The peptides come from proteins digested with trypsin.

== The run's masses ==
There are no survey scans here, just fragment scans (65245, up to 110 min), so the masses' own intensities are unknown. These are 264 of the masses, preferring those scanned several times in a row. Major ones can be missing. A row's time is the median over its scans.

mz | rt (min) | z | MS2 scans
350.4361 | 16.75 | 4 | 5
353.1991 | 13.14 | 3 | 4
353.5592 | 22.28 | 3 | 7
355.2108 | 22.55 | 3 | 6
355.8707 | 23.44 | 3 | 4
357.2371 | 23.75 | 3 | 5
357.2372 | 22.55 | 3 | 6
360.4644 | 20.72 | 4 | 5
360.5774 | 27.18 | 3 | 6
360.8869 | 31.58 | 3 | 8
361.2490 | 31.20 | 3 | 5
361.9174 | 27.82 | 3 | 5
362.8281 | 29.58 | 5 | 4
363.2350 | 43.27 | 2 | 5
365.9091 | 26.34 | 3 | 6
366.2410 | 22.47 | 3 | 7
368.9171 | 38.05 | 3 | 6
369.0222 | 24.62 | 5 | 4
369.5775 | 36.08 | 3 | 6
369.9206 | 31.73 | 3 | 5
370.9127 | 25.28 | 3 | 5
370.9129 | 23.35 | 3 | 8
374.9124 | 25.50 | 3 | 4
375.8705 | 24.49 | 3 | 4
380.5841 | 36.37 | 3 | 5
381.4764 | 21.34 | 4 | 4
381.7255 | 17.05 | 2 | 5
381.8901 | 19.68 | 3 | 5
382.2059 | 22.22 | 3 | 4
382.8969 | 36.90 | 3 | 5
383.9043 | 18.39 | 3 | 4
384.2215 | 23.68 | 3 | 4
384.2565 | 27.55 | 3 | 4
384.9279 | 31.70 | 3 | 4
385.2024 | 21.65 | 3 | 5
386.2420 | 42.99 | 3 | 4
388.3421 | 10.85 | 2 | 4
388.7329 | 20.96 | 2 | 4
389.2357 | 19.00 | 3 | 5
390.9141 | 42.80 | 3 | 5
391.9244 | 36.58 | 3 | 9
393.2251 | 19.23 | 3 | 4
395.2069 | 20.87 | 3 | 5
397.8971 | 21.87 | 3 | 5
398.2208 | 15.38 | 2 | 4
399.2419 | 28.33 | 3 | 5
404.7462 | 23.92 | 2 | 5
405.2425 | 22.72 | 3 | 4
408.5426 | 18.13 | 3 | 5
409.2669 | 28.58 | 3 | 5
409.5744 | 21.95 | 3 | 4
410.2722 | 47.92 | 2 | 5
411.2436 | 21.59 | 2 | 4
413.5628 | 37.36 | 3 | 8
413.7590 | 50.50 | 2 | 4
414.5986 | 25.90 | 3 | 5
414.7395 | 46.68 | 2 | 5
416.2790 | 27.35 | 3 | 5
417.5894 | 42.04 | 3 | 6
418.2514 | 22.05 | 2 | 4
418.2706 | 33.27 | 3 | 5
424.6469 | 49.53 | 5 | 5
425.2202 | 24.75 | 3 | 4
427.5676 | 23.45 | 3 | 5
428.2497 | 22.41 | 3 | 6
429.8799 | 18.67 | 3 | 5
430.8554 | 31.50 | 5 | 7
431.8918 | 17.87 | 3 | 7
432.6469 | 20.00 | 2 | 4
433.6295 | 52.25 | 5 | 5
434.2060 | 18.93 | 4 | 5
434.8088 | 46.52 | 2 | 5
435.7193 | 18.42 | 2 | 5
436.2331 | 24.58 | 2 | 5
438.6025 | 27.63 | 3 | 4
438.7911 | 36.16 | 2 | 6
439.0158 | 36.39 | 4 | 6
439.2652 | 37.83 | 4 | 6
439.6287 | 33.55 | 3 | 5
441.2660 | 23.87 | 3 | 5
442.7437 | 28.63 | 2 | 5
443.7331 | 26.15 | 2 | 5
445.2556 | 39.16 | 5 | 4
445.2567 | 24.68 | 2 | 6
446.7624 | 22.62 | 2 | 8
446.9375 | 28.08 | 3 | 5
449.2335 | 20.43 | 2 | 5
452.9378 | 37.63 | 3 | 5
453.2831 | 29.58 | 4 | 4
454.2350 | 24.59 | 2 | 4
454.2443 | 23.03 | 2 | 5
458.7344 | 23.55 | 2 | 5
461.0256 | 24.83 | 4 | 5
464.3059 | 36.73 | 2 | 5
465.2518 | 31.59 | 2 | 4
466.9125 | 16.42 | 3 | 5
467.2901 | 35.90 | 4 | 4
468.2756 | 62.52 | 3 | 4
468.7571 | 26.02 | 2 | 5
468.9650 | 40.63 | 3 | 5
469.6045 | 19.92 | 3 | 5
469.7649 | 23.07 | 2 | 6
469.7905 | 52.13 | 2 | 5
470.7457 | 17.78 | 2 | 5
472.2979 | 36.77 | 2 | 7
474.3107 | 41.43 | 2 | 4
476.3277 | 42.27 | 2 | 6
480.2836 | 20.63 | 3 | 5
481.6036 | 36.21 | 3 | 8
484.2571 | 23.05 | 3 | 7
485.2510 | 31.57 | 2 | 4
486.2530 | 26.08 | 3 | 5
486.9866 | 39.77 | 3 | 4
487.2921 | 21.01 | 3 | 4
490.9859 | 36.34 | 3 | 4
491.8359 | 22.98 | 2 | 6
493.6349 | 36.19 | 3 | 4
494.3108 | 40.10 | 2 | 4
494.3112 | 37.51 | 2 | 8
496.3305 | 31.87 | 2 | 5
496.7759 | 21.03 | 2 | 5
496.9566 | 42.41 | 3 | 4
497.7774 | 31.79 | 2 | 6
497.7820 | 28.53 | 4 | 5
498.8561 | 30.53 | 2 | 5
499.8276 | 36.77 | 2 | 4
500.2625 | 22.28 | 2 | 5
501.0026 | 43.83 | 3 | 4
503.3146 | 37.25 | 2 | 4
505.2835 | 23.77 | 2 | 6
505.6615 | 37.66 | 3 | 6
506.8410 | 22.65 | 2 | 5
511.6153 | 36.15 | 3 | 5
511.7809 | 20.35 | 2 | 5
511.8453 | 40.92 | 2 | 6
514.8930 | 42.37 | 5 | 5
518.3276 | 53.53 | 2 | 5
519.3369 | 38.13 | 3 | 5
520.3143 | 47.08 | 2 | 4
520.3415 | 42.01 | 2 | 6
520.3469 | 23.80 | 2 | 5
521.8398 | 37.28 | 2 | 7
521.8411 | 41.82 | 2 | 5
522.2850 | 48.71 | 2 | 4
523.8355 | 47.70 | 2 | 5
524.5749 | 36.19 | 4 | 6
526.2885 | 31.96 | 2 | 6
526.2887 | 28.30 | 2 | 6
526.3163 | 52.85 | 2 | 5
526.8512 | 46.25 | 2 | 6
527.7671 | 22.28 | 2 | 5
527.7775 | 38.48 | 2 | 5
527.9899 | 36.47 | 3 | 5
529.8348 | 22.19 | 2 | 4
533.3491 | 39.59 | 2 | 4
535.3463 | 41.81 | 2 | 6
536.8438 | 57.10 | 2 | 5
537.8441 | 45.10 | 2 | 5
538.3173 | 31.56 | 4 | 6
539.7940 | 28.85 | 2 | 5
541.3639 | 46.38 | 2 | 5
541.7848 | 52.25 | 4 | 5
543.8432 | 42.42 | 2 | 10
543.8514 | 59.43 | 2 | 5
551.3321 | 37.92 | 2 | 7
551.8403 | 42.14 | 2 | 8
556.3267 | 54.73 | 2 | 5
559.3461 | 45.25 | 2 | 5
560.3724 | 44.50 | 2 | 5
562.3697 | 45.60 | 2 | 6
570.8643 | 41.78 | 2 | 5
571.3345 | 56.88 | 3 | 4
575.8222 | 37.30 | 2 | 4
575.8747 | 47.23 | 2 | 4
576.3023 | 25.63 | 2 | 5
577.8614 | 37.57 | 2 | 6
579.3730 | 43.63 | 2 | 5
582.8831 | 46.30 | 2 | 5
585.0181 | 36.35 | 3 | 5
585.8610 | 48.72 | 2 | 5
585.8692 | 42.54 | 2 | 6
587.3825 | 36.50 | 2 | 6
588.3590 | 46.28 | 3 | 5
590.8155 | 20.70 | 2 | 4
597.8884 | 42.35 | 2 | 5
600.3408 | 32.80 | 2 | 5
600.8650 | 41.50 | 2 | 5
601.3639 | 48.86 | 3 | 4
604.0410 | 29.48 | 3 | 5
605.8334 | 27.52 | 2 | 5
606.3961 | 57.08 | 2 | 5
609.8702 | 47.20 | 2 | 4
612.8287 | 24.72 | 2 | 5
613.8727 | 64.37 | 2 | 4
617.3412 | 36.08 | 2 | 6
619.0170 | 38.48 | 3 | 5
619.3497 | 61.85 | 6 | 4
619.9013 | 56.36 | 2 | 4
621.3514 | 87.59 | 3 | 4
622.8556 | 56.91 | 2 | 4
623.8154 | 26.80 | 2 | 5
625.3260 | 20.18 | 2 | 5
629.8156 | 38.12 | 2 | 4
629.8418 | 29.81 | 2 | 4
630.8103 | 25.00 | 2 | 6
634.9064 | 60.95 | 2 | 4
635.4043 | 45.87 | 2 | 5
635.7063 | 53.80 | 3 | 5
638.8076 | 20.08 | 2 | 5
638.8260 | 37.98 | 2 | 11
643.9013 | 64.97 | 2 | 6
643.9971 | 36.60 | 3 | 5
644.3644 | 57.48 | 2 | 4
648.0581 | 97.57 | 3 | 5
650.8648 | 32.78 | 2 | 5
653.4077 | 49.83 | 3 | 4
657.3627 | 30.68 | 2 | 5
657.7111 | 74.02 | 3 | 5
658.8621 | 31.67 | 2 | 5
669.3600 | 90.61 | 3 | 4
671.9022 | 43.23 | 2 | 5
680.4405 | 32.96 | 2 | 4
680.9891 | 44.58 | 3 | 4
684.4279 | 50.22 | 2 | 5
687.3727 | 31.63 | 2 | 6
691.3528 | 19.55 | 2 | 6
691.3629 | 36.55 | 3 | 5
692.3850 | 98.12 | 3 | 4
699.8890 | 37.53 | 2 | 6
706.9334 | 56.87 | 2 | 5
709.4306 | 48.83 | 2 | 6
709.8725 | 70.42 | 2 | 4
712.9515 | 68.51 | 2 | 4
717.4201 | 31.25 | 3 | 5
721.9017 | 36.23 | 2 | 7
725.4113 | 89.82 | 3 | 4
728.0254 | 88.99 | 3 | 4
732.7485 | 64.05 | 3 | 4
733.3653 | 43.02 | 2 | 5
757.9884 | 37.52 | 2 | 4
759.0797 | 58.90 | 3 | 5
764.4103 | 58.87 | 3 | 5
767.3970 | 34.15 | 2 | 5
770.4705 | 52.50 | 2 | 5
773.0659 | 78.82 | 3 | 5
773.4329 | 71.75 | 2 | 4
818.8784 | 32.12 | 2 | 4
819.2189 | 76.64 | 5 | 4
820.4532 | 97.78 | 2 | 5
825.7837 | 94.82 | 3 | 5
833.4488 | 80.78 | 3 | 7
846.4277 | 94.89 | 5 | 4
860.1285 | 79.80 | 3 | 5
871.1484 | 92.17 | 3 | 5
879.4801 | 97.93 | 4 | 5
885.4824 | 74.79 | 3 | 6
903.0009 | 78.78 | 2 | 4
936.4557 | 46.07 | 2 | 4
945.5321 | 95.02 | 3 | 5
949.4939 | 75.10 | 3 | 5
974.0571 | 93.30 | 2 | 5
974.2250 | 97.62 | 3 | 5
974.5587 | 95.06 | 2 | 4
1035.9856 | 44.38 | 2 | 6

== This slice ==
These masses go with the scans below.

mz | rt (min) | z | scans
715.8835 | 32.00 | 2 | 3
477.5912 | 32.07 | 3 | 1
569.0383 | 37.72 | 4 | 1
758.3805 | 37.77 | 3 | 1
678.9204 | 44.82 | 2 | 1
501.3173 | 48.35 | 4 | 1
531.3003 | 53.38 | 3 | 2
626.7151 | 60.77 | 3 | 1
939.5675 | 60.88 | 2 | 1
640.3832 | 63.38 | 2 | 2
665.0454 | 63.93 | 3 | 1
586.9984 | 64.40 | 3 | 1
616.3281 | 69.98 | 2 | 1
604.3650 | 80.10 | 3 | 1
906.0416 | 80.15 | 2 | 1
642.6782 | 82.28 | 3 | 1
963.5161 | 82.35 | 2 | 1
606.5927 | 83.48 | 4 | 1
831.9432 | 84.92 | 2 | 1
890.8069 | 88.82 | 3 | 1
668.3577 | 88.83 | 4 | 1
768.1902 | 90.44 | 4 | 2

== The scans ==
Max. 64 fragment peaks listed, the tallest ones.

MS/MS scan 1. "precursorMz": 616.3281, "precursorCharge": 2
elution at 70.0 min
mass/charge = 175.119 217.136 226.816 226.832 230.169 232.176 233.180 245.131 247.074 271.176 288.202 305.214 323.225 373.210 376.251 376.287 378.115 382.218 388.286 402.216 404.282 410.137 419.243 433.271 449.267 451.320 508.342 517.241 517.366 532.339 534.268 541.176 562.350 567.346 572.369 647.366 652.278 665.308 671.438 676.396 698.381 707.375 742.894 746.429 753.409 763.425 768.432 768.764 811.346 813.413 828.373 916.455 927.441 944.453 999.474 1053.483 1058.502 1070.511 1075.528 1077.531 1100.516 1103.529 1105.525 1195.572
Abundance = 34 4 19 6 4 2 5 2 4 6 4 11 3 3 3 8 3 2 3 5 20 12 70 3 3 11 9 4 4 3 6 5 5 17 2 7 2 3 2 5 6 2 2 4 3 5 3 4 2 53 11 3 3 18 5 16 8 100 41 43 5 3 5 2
Labelled peaks: [(175.12, "y1"), (288.20, "y2"), (419.24, "y3"), (534.27, "y4"), (665.31, "y5"), (828.37, "y6"), (404.28, "b1"), (567.35, "b2"), (698.38, "b3"), (813.41, "b4"), (944.45, "b5"), (271.18, "y2-NH3"), (402.22, "y3-NH3"), (517.24, "y4-NH3"), (811.35, "y6-NH3"), (376.29, "a1"), (916.46, "a5"), (378.12, "internal-MDM"), (410.14, "internal-YMD"), (541.18, "internal-YMDM"), (305.21, "intact tag")]
Top candidate: (tmtpro)-VYMDMIR
Confidence: high
Alternatives: nothing close

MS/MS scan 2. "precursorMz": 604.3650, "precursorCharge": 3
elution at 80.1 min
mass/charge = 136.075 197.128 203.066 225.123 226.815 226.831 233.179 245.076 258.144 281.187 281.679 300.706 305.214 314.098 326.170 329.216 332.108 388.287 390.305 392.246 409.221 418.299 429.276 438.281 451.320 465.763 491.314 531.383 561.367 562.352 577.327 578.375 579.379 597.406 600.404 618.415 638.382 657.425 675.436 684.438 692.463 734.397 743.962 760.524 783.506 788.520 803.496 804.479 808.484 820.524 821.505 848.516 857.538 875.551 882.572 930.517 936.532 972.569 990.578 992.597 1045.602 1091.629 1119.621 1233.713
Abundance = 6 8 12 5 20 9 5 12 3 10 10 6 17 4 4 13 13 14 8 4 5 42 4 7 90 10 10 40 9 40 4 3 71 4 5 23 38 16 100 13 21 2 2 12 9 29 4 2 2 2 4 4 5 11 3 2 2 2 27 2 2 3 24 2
Labelled peaks: [(451.32, "y1"), (579.38, "y2"), (692.46, "y3"), (821.51, "y4"), (936.53, "y5"), (418.30, "b1"), (531.38, "b2"), (618.42, "b3"), (675.44, "b4"), (788.52, "b5"), (875.55, "b6"), (990.58, "b7"), (1119.62, "b8"), (561.37, "y2-H2O"), (562.35, "y2-NH3"), (281.68, "y2-NH3++"), (803.50, "y4-H2O"), (804.48, "y4-NH3"), (600.40, "b3-H2O"), (657.43, "b4-H2O"), (857.54, "b6-H2O"), (972.57, "b7-H2O"), (390.31, "a1"), (760.52, "a5"), (1091.63, "a8"), (203.07, "internal-SD"), (245.08, "internal-DE"), (258.14, "internal-ISG"), (314.10, "internal-SDE-H2O"), (332.11, "internal-SDE"), (305.21, "intact tag")]
Top candidate: (tmtpro)-LISGLSDELQK(tmtpro)
Confidence: high
Alternatives: nothing close

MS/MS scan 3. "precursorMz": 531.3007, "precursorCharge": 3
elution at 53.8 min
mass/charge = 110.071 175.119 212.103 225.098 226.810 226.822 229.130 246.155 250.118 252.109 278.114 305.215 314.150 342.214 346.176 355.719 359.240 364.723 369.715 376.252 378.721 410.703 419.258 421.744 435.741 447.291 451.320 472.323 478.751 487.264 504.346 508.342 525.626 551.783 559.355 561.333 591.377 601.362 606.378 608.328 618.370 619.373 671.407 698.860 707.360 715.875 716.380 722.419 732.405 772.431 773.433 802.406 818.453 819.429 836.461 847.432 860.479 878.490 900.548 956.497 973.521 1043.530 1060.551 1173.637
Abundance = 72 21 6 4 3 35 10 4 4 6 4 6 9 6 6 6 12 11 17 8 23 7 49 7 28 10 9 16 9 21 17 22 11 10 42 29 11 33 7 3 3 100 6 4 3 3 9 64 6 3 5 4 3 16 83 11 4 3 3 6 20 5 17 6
Labelled peaks: [(175.12, "y1"), (246.16, "y2"), (359.24, "y3"), (472.32, "y4"), (559.36, "y5"), (722.42, "y6"), (836.46, "y7"), (973.52, "y8"), (487.26, "y8++"), (1060.55, "y9"), (1173.64, "y10"), (419.26, "b1"), (619.37, "b3"), (378.72, "b4++"), (435.74, "b5++"), (229.13, "y2-NH3"), (342.21, "y3-NH3"), (818.45, "y7-H2O"), (819.43, "y7-NH3"), (956.50, "y8-NH3"), (478.75, "y8-NH3++"), (1043.53, "y9-NH3"), (601.36, "b3-H2O"), (369.72, "b4-H2O++"), (551.78, "b7-H2O++"), (608.33, "b8-H2O++"), (504.35, "a2"), (591.38, "a3"), (525.63, "p-NH3+++"), (225.10, "internal-SH"), (250.12, "internal-NY-CO"), (252.11, "internal-HN"), (278.11, "internal-NY"), (110.07, "immonium H"), (305.22, "intact tag")]
Top candidate: (tmtpro)-NLSHNYSLLAR
Confidence: high
Alternatives: nothing close

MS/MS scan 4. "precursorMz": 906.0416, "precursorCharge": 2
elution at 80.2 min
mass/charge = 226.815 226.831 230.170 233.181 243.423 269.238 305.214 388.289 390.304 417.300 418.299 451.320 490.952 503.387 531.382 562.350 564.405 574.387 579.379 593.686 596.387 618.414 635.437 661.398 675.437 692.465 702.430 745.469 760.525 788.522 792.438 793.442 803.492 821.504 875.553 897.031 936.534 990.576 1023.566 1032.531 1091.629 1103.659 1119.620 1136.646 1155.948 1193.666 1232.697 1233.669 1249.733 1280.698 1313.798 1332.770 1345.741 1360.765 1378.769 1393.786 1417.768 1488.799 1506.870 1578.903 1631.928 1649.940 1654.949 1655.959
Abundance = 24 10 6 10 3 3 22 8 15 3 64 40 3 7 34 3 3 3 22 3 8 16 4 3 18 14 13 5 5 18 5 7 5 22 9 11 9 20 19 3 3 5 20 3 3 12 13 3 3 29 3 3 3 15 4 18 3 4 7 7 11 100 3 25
The same neutral mass as scan 2, in a different charge state and at about the same time. Shared peaks include scan 2's b6, b7, b8, y1, y2, y3, y4 and y5.
Labelled peaks: [(451.32, "y1"), (579.38, "y2"), (692.47, "y3"), (821.50, "y4"), (936.53, "y5"), (1023.57, "y6"), (1136.65, "y7"), (1193.67, "y8"), (1280.70, "y9"), (1393.79, "y10"), (418.30, "b1"), (531.38, "b2"), (618.41, "b3"), (675.44, "b4"), (788.52, "b5"), (875.55, "b6"), (990.58, "b7"), (1119.62, "b8"), (1232.70, "b9"), (1360.77, "b10"), (562.35, "y2-NH3"), (803.49, "y4-H2O"), (390.30, "a1"), (503.39, "a2"), (760.53, "a5"), (1091.63, "a8"), (1332.77, "a10"), (897.03, "p-H2O++"), (305.21, "intact tag")]
Top candidate: (tmtpro)-LISGLSDELQK(tmtpro)
Confidence: high
Alternatives: nothing close

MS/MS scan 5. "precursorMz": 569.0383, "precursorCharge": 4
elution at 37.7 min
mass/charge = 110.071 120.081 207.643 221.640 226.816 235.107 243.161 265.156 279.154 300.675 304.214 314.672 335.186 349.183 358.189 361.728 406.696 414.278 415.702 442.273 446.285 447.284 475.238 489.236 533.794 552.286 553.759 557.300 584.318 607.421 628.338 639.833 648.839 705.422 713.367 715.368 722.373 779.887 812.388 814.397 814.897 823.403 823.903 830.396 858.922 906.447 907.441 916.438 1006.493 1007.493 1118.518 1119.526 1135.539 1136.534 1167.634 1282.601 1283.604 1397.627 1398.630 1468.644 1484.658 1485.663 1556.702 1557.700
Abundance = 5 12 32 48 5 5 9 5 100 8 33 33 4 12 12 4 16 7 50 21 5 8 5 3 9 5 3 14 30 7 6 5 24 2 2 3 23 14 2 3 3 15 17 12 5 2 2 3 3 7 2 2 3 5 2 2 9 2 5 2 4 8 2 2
Labelled peaks: [(607.42, "y2"), (304.21, "y2++"), (361.73, "y3++"), (533.79, "y6++"), (1167.63, "y7"), (584.32, "y7++"), (648.84, "y8++"), (722.37, "y9++"), (779.89, "y10++"), (823.40, "y11++"), (858.92, "y12++"), (916.44, "y13++"), (442.27, "b1"), (221.64, "b1++"), (557.30, "b2"), (279.15, "b2++"), (628.34, "b3"), (314.67, "b3++"), (715.37, "b4"), (358.19, "b4++"), (830.40, "b5"), (415.70, "b5++"), (489.24, "b6++"), (553.76, "b7++"), (705.42, "y3-NH3"), (639.83, "y8-H2O++"), (713.37, "y9-H2O++"), (814.40, "y11-H2O++"), (814.90, "y11-NH3++"), (349.18, "b4-H2O++"), (812.39, "b5-H2O"), (406.70, "b5-H2O++"), (414.28, "a1"), (110.07, "immonium H"), (120.08, "immonium F"), (823.90, "y11++ isotope")]
Top candidate: (tmtpro)-HDASDFETNTEDK(tmtpro)R
Confidence: high
Alternatives: nothing close

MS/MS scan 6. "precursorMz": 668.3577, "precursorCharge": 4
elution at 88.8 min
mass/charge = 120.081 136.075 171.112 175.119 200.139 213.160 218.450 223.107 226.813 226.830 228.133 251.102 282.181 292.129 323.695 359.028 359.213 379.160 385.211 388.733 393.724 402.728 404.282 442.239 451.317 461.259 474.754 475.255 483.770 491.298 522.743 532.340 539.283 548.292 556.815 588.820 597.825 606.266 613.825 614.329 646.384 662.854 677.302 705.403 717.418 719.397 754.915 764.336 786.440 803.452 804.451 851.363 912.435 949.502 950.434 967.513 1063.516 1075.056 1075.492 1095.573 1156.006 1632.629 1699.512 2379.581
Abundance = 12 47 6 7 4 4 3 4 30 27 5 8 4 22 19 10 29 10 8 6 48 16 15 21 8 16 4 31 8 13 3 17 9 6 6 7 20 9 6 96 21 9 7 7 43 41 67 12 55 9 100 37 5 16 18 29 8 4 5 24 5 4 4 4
Labelled peaks: [(175.12, "y1"), (606.27, "y5"), (677.30, "y6"), (764.34, "y7"), (851.36, "y8"), (950.43, "y9"), (1063.52, "y10"), (491.30, "b3++"), (556.82, "b4++"), (614.33, "b5++"), (662.85, "b6++"), (719.40, "b7++"), (754.92, "b8++"), (804.45, "b9++"), (282.18, "internal-PLA")]
Top candidate: (tmtpro)-EK(tmtpro)DMDPLAVLVSSANAMDR
Confidence: high
Alternatives: nothing close

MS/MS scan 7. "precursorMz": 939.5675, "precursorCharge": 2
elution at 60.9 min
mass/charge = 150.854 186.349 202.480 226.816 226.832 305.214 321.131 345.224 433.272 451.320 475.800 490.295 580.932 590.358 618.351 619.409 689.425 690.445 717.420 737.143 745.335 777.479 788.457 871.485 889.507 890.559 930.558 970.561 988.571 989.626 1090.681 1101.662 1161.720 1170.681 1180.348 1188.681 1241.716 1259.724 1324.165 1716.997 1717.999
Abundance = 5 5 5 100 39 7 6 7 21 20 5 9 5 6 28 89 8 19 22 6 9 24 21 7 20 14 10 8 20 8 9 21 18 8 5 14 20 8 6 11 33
Labelled peaks: [(451.32, "y1"), (619.41, "y3"), (690.45, "y4"), (777.48, "y5"), (890.56, "y6"), (989.63, "y7"), (1090.68, "y8"), (1161.72, "y9"), (433.27, "b1"), (490.30, "b2"), (618.35, "b3"), (717.42, "b4"), (788.46, "b5"), (889.51, "b6"), (988.57, "b7"), (1101.66, "b8"), (1188.68, "b9"), (1259.72, "b10"), (871.49, "b6-H2O"), (970.56, "b7-H2O"), (1170.68, "b9-H2O"), (1241.72, "b10-H2O"), (590.36, "a3"), (689.43, "a4"), (930.56, "p-H2O++"), (305.21, "intact tag")]
Top candidate: (tmtpro)-QGQVATVLSAPAK(tmtpro)
Confidence: high
Alternatives: nothing close

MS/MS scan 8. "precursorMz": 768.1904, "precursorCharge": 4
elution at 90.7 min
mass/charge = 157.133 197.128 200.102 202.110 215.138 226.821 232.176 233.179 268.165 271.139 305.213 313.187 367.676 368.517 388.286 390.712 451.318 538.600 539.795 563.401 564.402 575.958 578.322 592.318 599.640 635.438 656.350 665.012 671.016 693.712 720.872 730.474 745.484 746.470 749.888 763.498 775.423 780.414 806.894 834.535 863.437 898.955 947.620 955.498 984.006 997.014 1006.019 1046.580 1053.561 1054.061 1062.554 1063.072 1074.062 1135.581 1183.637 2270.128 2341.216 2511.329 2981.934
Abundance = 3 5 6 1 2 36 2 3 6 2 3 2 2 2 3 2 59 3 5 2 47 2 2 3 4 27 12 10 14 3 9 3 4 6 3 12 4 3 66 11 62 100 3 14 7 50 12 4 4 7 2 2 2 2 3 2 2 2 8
Labelled peaks: -
Top candidate: not identified

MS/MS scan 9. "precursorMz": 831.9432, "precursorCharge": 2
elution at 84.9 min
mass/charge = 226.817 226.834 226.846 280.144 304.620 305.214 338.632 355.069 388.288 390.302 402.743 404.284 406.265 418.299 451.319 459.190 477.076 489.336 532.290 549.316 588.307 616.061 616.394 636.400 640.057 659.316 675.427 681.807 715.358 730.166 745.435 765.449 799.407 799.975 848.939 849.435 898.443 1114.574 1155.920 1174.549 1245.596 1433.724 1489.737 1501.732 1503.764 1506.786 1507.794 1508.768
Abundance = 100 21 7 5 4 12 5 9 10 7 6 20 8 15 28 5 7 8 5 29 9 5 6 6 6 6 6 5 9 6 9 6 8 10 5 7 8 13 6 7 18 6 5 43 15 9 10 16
Labelled peaks: [(549.32, "y4"), (898.44, "y7"), (1174.55, "y9"), (1245.60, "y10"), (418.30, "b1"), (489.34, "b2"), (636.40, "b3"), (765.45, "b4"), (1114.57, "b7"), (532.29, "y4-NH3"), (390.30, "a1"), (305.21, "intact tag")]
Top candidate: (tmtpro)-IAFEYADQVFR
Confidence: high
Alternatives: nothing close

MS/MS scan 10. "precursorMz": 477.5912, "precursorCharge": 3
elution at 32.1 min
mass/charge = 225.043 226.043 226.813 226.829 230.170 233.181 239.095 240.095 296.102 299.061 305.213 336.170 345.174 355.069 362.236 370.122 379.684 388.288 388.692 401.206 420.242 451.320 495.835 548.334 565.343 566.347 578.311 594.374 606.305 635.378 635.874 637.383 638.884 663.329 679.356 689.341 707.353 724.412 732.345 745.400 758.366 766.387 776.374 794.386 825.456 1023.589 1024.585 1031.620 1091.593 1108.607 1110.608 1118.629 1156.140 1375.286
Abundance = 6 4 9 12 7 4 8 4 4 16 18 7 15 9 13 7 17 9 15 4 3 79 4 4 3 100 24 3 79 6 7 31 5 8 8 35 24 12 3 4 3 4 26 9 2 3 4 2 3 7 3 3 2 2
Labelled peaks: [(451.32, "y1"), (566.35, "y2"), (637.38, "y3"), (724.41, "y4"), (825.46, "y5"), (362.24, "b1"), (606.31, "b3"), (707.35, "b4"), (794.39, "b5"), (548.33, "y2-H2O"), (689.34, "b4-H2O"), (776.37, "b5-H2O"), (578.31, "a3"), (679.36, "a4"), (766.39, "a5"), (305.21, "intact tag")]
Top candidate: (tmtpro)-GDETSADK(tmtpro)
Confidence: high
Alternatives: nothing close

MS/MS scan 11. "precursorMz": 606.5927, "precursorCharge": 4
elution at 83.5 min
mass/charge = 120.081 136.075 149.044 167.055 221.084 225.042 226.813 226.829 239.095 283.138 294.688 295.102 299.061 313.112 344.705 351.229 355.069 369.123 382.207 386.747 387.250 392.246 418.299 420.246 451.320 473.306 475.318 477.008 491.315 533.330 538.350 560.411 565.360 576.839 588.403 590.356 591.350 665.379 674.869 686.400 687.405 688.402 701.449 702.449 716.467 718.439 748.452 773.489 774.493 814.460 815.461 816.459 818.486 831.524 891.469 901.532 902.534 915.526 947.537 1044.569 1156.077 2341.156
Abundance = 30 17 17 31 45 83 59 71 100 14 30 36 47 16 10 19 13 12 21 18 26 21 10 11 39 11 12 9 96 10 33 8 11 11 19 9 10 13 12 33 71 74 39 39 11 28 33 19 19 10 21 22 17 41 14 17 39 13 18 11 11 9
Labelled peaks: [(451.32, "y1"), (748.45, "y4"), (665.38, "y9++"), (418.30, "b1"), (475.32, "b2"), (588.40, "b3"), (947.54, "b6"), (560.41, "a3"), (120.08, "immonium F")]
Top candidate: (tmtpro)-LGLTEEFILAM(ox)HPEAK(tmtpro)
Confidence: fairly high
Alternatives: nothing close
Apparently also in the isolation window: (tmtpro)-SVPLAEVQPGMLLR (3+, m/z 605.36): b2 491.32, y6 686.40, b4 701.45, y7 814.46, b6 901.53

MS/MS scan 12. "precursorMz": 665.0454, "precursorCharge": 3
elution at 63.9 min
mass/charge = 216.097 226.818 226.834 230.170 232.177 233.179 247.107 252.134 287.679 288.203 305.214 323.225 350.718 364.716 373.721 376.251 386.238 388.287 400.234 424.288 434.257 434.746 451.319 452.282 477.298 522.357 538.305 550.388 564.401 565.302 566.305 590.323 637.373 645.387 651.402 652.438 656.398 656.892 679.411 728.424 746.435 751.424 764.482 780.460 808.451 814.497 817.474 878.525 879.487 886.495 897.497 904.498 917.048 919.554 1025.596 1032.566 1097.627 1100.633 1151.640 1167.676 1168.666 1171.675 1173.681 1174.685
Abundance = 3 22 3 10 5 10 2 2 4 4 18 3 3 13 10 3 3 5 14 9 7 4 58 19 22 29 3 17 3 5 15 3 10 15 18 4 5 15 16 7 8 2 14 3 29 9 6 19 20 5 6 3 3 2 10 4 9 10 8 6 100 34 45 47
Labelled peaks: [(451.32, "y1"), (550.39, "y2"), (814.50, "y4"), (376.25, "b1"), (477.30, "b2"), (645.39, "b4"), (746.44, "b5"), (817.47, "b6"), (904.50, "b7"), (1032.57, "b8"), (728.42, "b5-H2O"), (886.50, "b7-H2O"), (305.21, "intact tag")]
Top candidate: (tmtpro)-ATPATASQFYTVK(tmtpro)
Confidence: high
Alternatives: nothing close

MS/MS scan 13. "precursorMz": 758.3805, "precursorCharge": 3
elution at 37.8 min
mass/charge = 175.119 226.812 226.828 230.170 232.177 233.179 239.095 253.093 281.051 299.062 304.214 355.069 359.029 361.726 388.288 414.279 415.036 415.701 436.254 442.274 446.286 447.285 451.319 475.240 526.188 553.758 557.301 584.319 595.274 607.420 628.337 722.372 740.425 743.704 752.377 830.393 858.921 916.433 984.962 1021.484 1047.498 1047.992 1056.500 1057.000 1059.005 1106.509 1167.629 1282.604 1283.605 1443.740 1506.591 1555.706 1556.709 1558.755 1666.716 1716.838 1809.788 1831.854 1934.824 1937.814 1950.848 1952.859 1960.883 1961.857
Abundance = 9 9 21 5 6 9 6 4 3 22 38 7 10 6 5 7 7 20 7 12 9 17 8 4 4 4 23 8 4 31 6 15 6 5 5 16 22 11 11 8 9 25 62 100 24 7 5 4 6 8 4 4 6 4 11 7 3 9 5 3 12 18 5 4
Same neutral mass as scan 5, in a different charge state and at about the same time. Recurring here: scan 5's y2, y2++, y3++, y7, y7++, y9++, y12++ and y13++.
Labelled peaks: [(175.12, "y1"), (607.42, "y2"), (304.21, "y2++"), (361.73, "y3++"), (1167.63, "y7"), (584.32, "y7++"), (1443.74, "y9"), (722.37, "y9++"), (1558.76, "y10"), (1716.84, "y12"), (858.92, "y12++"), (1831.85, "y13"), (916.43, "y13++"), (442.27, "b1"), (557.30, "b2"), (628.34, "b3"), (830.39, "b5"), (415.70, "b5++"), (1106.51, "b7"), (553.76, "b7++"), (1666.72, "b12"), (595.27, "b8-H2O++"), (414.28, "a1"), (752.38, "p-H2O+++")]
Top candidate: (tmtpro)-HDASDFETNTEDK(tmtpro)R
Confidence: high
Alternatives: nothing close

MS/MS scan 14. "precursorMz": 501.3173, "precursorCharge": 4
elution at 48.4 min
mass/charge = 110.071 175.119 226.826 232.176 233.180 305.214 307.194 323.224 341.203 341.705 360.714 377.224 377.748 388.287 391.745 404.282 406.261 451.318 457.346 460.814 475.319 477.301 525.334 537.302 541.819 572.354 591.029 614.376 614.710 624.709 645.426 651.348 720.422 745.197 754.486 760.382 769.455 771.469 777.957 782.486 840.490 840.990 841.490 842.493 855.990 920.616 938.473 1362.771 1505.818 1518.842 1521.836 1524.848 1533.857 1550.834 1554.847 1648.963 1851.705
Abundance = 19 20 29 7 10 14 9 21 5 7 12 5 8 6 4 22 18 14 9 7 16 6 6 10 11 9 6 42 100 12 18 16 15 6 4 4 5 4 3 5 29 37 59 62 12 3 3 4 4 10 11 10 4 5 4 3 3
Labelled peaks: [(175.12, "y1"), (920.62, "y5"), (460.81, "y5++"), (525.33, "y6++"), (477.30, "b3++"), (541.82, "b4++"), (572.35, "b7+++"), (305.21, "intact tag")]
Top candidate: (tmtpro)-SK(tmtpro)EELSK(tmtpro)IR
Confidence: fairly high
Alternatives: nothing close

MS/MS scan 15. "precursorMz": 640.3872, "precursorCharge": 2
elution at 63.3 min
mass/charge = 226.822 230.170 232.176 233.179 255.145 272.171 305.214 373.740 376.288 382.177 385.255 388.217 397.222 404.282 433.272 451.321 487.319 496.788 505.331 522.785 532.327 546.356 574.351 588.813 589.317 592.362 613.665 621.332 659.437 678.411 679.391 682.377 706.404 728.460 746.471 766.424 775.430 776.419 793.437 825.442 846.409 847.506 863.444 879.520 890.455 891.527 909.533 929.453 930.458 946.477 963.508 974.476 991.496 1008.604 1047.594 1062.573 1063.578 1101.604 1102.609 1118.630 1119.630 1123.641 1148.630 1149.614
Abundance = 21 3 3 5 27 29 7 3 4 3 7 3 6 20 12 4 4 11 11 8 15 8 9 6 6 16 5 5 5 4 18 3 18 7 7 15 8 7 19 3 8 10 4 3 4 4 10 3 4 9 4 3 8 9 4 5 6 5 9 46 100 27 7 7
Labelled peaks: [(272.17, "y2"), (621.33, "y5"), (847.51, "y7"), (433.27, "b1"), (546.36, "b2"), (659.44, "b3"), (746.47, "b4"), (909.53, "b5"), (1008.60, "b6"), (255.15, "y2-NH3"), (728.46, "b4-H2O"), (891.53, "b5-H2O"), (305.21, "intact tag")]
Top candidate: (tmtpro)-QIISYVPR
Confidence: high
Alternatives: nothing close

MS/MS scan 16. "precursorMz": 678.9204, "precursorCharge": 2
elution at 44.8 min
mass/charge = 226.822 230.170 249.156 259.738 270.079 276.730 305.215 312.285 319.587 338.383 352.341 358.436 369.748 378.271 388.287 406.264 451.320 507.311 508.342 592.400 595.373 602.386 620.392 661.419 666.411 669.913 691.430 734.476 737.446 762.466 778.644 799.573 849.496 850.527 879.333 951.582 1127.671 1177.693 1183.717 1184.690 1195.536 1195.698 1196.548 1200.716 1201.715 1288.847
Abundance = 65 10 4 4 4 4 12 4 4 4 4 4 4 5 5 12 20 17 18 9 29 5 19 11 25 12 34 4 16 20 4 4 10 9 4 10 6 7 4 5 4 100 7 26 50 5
Labelled peaks: [(451.32, "y1"), (508.34, "y2"), (595.37, "y3"), (666.41, "y4"), (737.45, "y5"), (850.53, "y6"), (951.58, "y7"), (406.26, "b1"), (507.31, "b2"), (620.39, "b3"), (691.43, "b4"), (762.47, "b5"), (849.50, "b6"), (602.39, "b3-H2O"), (378.27, "a1"), (592.40, "a3"), (734.48, "a5"), (669.91, "p-H2O++"), (305.22, "intact tag")]
Top candidate: (tmtpro)-TTLAASGK(tmtpro)
Confidence: high
Alternatives: nothing close

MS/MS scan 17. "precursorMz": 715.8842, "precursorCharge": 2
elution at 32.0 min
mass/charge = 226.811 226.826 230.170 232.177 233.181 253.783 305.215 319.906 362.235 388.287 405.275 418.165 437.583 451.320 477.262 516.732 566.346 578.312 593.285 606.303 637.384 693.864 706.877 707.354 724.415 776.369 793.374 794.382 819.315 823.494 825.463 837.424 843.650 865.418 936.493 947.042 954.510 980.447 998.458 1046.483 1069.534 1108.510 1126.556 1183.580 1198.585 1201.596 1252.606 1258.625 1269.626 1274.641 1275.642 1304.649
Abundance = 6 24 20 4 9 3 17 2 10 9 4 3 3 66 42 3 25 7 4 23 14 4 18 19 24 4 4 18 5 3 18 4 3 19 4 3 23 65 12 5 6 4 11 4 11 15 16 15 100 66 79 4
Same neutral mass as scan 10, in a different charge state and at about the same time. Recurring here: scan 10's b3, b4, b5, y1, y2, y3, y4 and y5.
Labelled peaks: [(451.32, "y1"), (566.35, "y2"), (637.38, "y3"), (724.42, "y4"), (825.46, "y5"), (954.51, "y6"), (1069.53, "y7"), (362.24, "b1"), (477.26, "b2"), (606.30, "b3"), (707.35, "b4"), (794.38, "b5"), (865.42, "b6"), (980.45, "b7"), (936.49, "y6-H2O"), (776.37, "b5-H2O"), (578.31, "a3"), (837.42, "a6"), (706.88, "p-H2O++"), (305.22, "intact tag")]
Top candidate: (tmtpro)-GDETSADK(tmtpro)
Confidence: high
Alternatives: nothing close

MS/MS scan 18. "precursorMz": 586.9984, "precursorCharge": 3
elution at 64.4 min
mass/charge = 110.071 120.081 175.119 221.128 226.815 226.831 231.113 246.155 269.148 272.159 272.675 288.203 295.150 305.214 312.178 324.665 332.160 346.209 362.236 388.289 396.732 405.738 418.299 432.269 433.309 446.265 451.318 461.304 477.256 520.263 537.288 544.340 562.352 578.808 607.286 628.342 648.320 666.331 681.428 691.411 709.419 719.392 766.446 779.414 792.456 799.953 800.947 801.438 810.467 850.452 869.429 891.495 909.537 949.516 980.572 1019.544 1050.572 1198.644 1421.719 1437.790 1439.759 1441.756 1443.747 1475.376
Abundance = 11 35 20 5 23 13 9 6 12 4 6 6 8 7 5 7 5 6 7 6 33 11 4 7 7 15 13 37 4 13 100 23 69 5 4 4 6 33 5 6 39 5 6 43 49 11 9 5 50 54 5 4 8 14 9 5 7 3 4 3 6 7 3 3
Labelled peaks: [(175.12, "y1"), (312.18, "y2"), (537.29, "y4"), (269.15, "y4++"), (666.33, "y5"), (779.41, "y6"), (850.45, "y7"), (949.52, "y8"), (1050.57, "y9"), (362.24, "b1"), (461.30, "b2"), (562.35, "b3"), (709.42, "b4"), (810.47, "b5"), (909.54, "b6"), (980.57, "b7"), (295.15, "y2-NH3"), (520.26, "y4-NH3"), (648.32, "y5-H2O"), (324.67, "y5-H2O++"), (544.34, "b3-H2O"), (691.41, "b4-H2O"), (792.46, "b5-H2O"), (433.31, "a2"), (681.43, "a4"), (272.16, "internal-TVA"), (110.07, "immonium H"), (120.08, "immonium F"), (305.21, "intact tag")]
Top candidate: (tmtpro)-GVTFTVAIEPQHR
Confidence: high
Alternatives: nothing close

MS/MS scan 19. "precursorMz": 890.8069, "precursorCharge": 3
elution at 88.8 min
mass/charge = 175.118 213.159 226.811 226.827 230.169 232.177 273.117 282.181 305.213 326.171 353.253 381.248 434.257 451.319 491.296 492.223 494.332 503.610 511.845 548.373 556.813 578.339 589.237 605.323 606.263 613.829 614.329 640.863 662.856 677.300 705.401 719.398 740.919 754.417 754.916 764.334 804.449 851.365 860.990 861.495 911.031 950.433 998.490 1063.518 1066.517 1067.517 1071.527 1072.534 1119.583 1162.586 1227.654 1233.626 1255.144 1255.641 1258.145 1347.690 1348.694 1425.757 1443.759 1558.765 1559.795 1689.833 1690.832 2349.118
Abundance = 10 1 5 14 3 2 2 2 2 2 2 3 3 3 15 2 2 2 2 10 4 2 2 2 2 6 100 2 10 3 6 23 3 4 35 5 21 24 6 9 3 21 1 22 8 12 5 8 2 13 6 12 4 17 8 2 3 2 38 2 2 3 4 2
The same neutral mass as scan 6, at another charge and at about the same time. Shared peaks include scan 6's b9++, y1, y5, y6, y7, y8, y9 and y10.
Labelled peaks: [(175.12, "y1"), (492.22, "y4"), (606.26, "y5"), (677.30, "y6"), (764.33, "y7"), (851.37, "y8"), (950.43, "y9"), (1063.52, "y10"), (1162.59, "y11"), (1233.63, "y12"), (1443.76, "y14"), (1689.83, "y16"), (434.26, "b1"), (491.30, "b3++"), (556.81, "b4++"), (1227.65, "b5"), (614.33, "b5++"), (662.86, "b6++"), (719.40, "b7++"), (754.92, "b8++"), (804.45, "b9++"), (860.99, "b10++"), (273.12, "y2-NH3"), (589.24, "y5-NH3"), (1425.76, "y14-H2O"), (605.32, "b5-H2O++"), (213.16, "internal-VL"), (282.18, "internal-PLA"), (326.17, "internal-DPL"), (381.25, "internal-PLAV"), (494.33, "internal-PLAVL"), (305.21, "intact tag"), (861.50, "b10++ isotope"), (1690.83, "y16 isotope")]
Top candidate: (tmtpro)-EK(tmtpro)DMDPLAVLVSSANAMDR
Confidence: high
Alternatives: nothing close

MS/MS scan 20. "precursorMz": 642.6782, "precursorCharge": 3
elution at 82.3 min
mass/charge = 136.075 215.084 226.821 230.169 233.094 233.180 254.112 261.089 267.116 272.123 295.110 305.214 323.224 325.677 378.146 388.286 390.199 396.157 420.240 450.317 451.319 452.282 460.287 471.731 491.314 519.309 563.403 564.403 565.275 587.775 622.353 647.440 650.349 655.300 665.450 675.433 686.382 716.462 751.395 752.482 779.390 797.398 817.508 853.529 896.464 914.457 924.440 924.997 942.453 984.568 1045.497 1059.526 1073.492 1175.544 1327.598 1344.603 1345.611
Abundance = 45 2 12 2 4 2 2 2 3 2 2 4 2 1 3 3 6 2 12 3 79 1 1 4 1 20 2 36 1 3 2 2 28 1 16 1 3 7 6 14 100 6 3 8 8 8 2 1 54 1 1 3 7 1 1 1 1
Labelled peaks: [(451.32, "y1"), (564.40, "y2"), (665.45, "y3"), (752.48, "y4"), (853.53, "y5"), (984.57, "y6"), (420.24, "b1"), (519.31, "b2"), (650.35, "b3"), (779.39, "b4"), (942.45, "b5"), (1073.49, "b6"), (647.44, "y3-H2O"), (924.44, "b5-H2O"), (1344.60, "b9-H2O"), (491.31, "a2"), (622.35, "a3"), (751.40, "a4"), (914.46, "a5"), (1045.50, "a6"), (215.08, "internal-MT-H2O"), (233.09, "internal-MT"), (261.09, "internal-ME"), (267.12, "internal-YM-CO"), (295.11, "internal-YM"), (378.15, "internal-YMT-H2O"), (396.16, "internal-YMT"), (136.08, "immonium Y"), (305.21, "intact tag"), (1345.61, "b9-H2O isotope")]
Top candidate: (tmtpro)-DVMEYMTSTIK(tmtpro)
Confidence: high
Alternatives: nothing close

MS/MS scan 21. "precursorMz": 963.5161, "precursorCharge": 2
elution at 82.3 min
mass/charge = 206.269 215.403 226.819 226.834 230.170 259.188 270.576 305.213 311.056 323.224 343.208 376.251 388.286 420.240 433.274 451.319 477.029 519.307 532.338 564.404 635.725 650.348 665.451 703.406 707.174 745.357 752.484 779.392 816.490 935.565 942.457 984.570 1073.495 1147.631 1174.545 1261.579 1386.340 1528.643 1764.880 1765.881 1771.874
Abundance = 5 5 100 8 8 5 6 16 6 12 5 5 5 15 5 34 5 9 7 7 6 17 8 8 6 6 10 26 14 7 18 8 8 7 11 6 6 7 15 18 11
The same neutral mass as scan 20, in a different charge state and at about the same time. Recurring here: that scan's b4, b5, b6, y1, y2, y3, y4 and y6.
Labelled peaks: [(451.32, "y1"), (564.40, "y2"), (665.45, "y3"), (752.48, "y4"), (984.57, "y6"), (1147.63, "y7"), (420.24, "b1"), (519.31, "b2"), (650.35, "b3"), (779.39, "b4"), (942.46, "b5"), (1073.50, "b6"), (1174.55, "b7"), (1261.58, "b8"), (305.21, "intact tag")]
Top candidate: (tmtpro)-DVMEYMTSTIK(tmtpro)
Confidence: high
Alternatives: nothing close

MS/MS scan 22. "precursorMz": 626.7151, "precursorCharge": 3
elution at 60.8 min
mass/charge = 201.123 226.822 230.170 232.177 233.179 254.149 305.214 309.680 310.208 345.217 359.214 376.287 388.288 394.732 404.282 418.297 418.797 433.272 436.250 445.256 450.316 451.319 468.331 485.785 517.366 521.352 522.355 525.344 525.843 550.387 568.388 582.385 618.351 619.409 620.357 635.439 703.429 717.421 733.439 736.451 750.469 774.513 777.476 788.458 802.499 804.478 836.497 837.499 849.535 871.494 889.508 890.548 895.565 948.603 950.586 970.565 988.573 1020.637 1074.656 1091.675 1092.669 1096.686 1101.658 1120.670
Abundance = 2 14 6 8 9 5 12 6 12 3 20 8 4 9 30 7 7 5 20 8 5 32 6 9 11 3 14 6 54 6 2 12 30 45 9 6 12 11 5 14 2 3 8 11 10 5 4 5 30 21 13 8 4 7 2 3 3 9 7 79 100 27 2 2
The same neutral mass as scan 7, in a different charge state and at about the same time. Recurring here: that scan's b4, b5, b6, b7, b8, y1, y3 and y5.
Labelled peaks: [(451.32, "y1"), (522.36, "y2"), (619.41, "y3"), (310.21, "y3++"), (777.48, "y5"), (433.27, "b1"), (618.35, "b3"), (717.42, "b4"), (788.46, "b5"), (889.51, "b6"), (988.57, "b7"), (1101.66, "b8"), (871.49, "b6-H2O"), (970.57, "b7-H2O"), (305.21, "intact tag")]
Top candidate: (tmtpro)-QGQVATVLSAPAK(tmtpro)
Confidence: high
Alternatives: nothing close

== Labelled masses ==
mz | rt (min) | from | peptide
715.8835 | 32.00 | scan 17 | (tmtpro)-GDETSADK(tmtpro)
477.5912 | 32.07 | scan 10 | (tmtpro)-GDETSADK(tmtpro)
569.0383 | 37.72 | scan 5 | (tmtpro)-HDASDFETNTEDK(tmtpro)R
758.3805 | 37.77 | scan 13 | (tmtpro)-HDASDFETNTEDK(tmtpro)R
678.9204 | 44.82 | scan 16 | (tmtpro)-TTLAASGK(tmtpro)
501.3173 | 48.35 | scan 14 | (tmtpro)-SK(tmtpro)EELSK(tmtpro)IR
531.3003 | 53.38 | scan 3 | (tmtpro)-NLSHNYSLLAR
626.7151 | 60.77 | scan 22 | (tmtpro)-QGQVATVLSAPAK(tmtpro)
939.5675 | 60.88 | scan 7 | (tmtpro)-QGQVATVLSAPAK(tmtpro)
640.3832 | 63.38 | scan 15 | (tmtpro)-QIISYVPR
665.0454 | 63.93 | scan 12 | (tmtpro)-ATPATASQFYTVK(tmtpro)
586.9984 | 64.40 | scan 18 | (tmtpro)-GVTFTVAIEPQHR
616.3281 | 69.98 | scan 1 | (tmtpro)-VYMDMIR
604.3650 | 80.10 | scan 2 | (tmtpro)-LISGLSDELQK(tmtpro)
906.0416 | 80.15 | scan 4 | (tmtpro)-LISGLSDELQK(tmtpro)
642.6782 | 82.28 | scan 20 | (tmtpro)-DVMEYMTSTIK(tmtpro)
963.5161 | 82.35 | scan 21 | (tmtpro)-DVMEYMTSTIK(tmtpro)
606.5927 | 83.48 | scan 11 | (tmtpro)-LGLTEEFILAM(ox)HPEAK(tmtpro)
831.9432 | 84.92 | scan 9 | (tmtpro)-IAFEYADQVFR
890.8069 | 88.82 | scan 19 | (tmtpro)-EK(tmtpro)DMDPLAVLVSSANAMDR
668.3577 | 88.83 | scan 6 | (tmtpro)-EK(tmtpro)DMDPLAVLVSSANAMDR
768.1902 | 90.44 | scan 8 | not assigned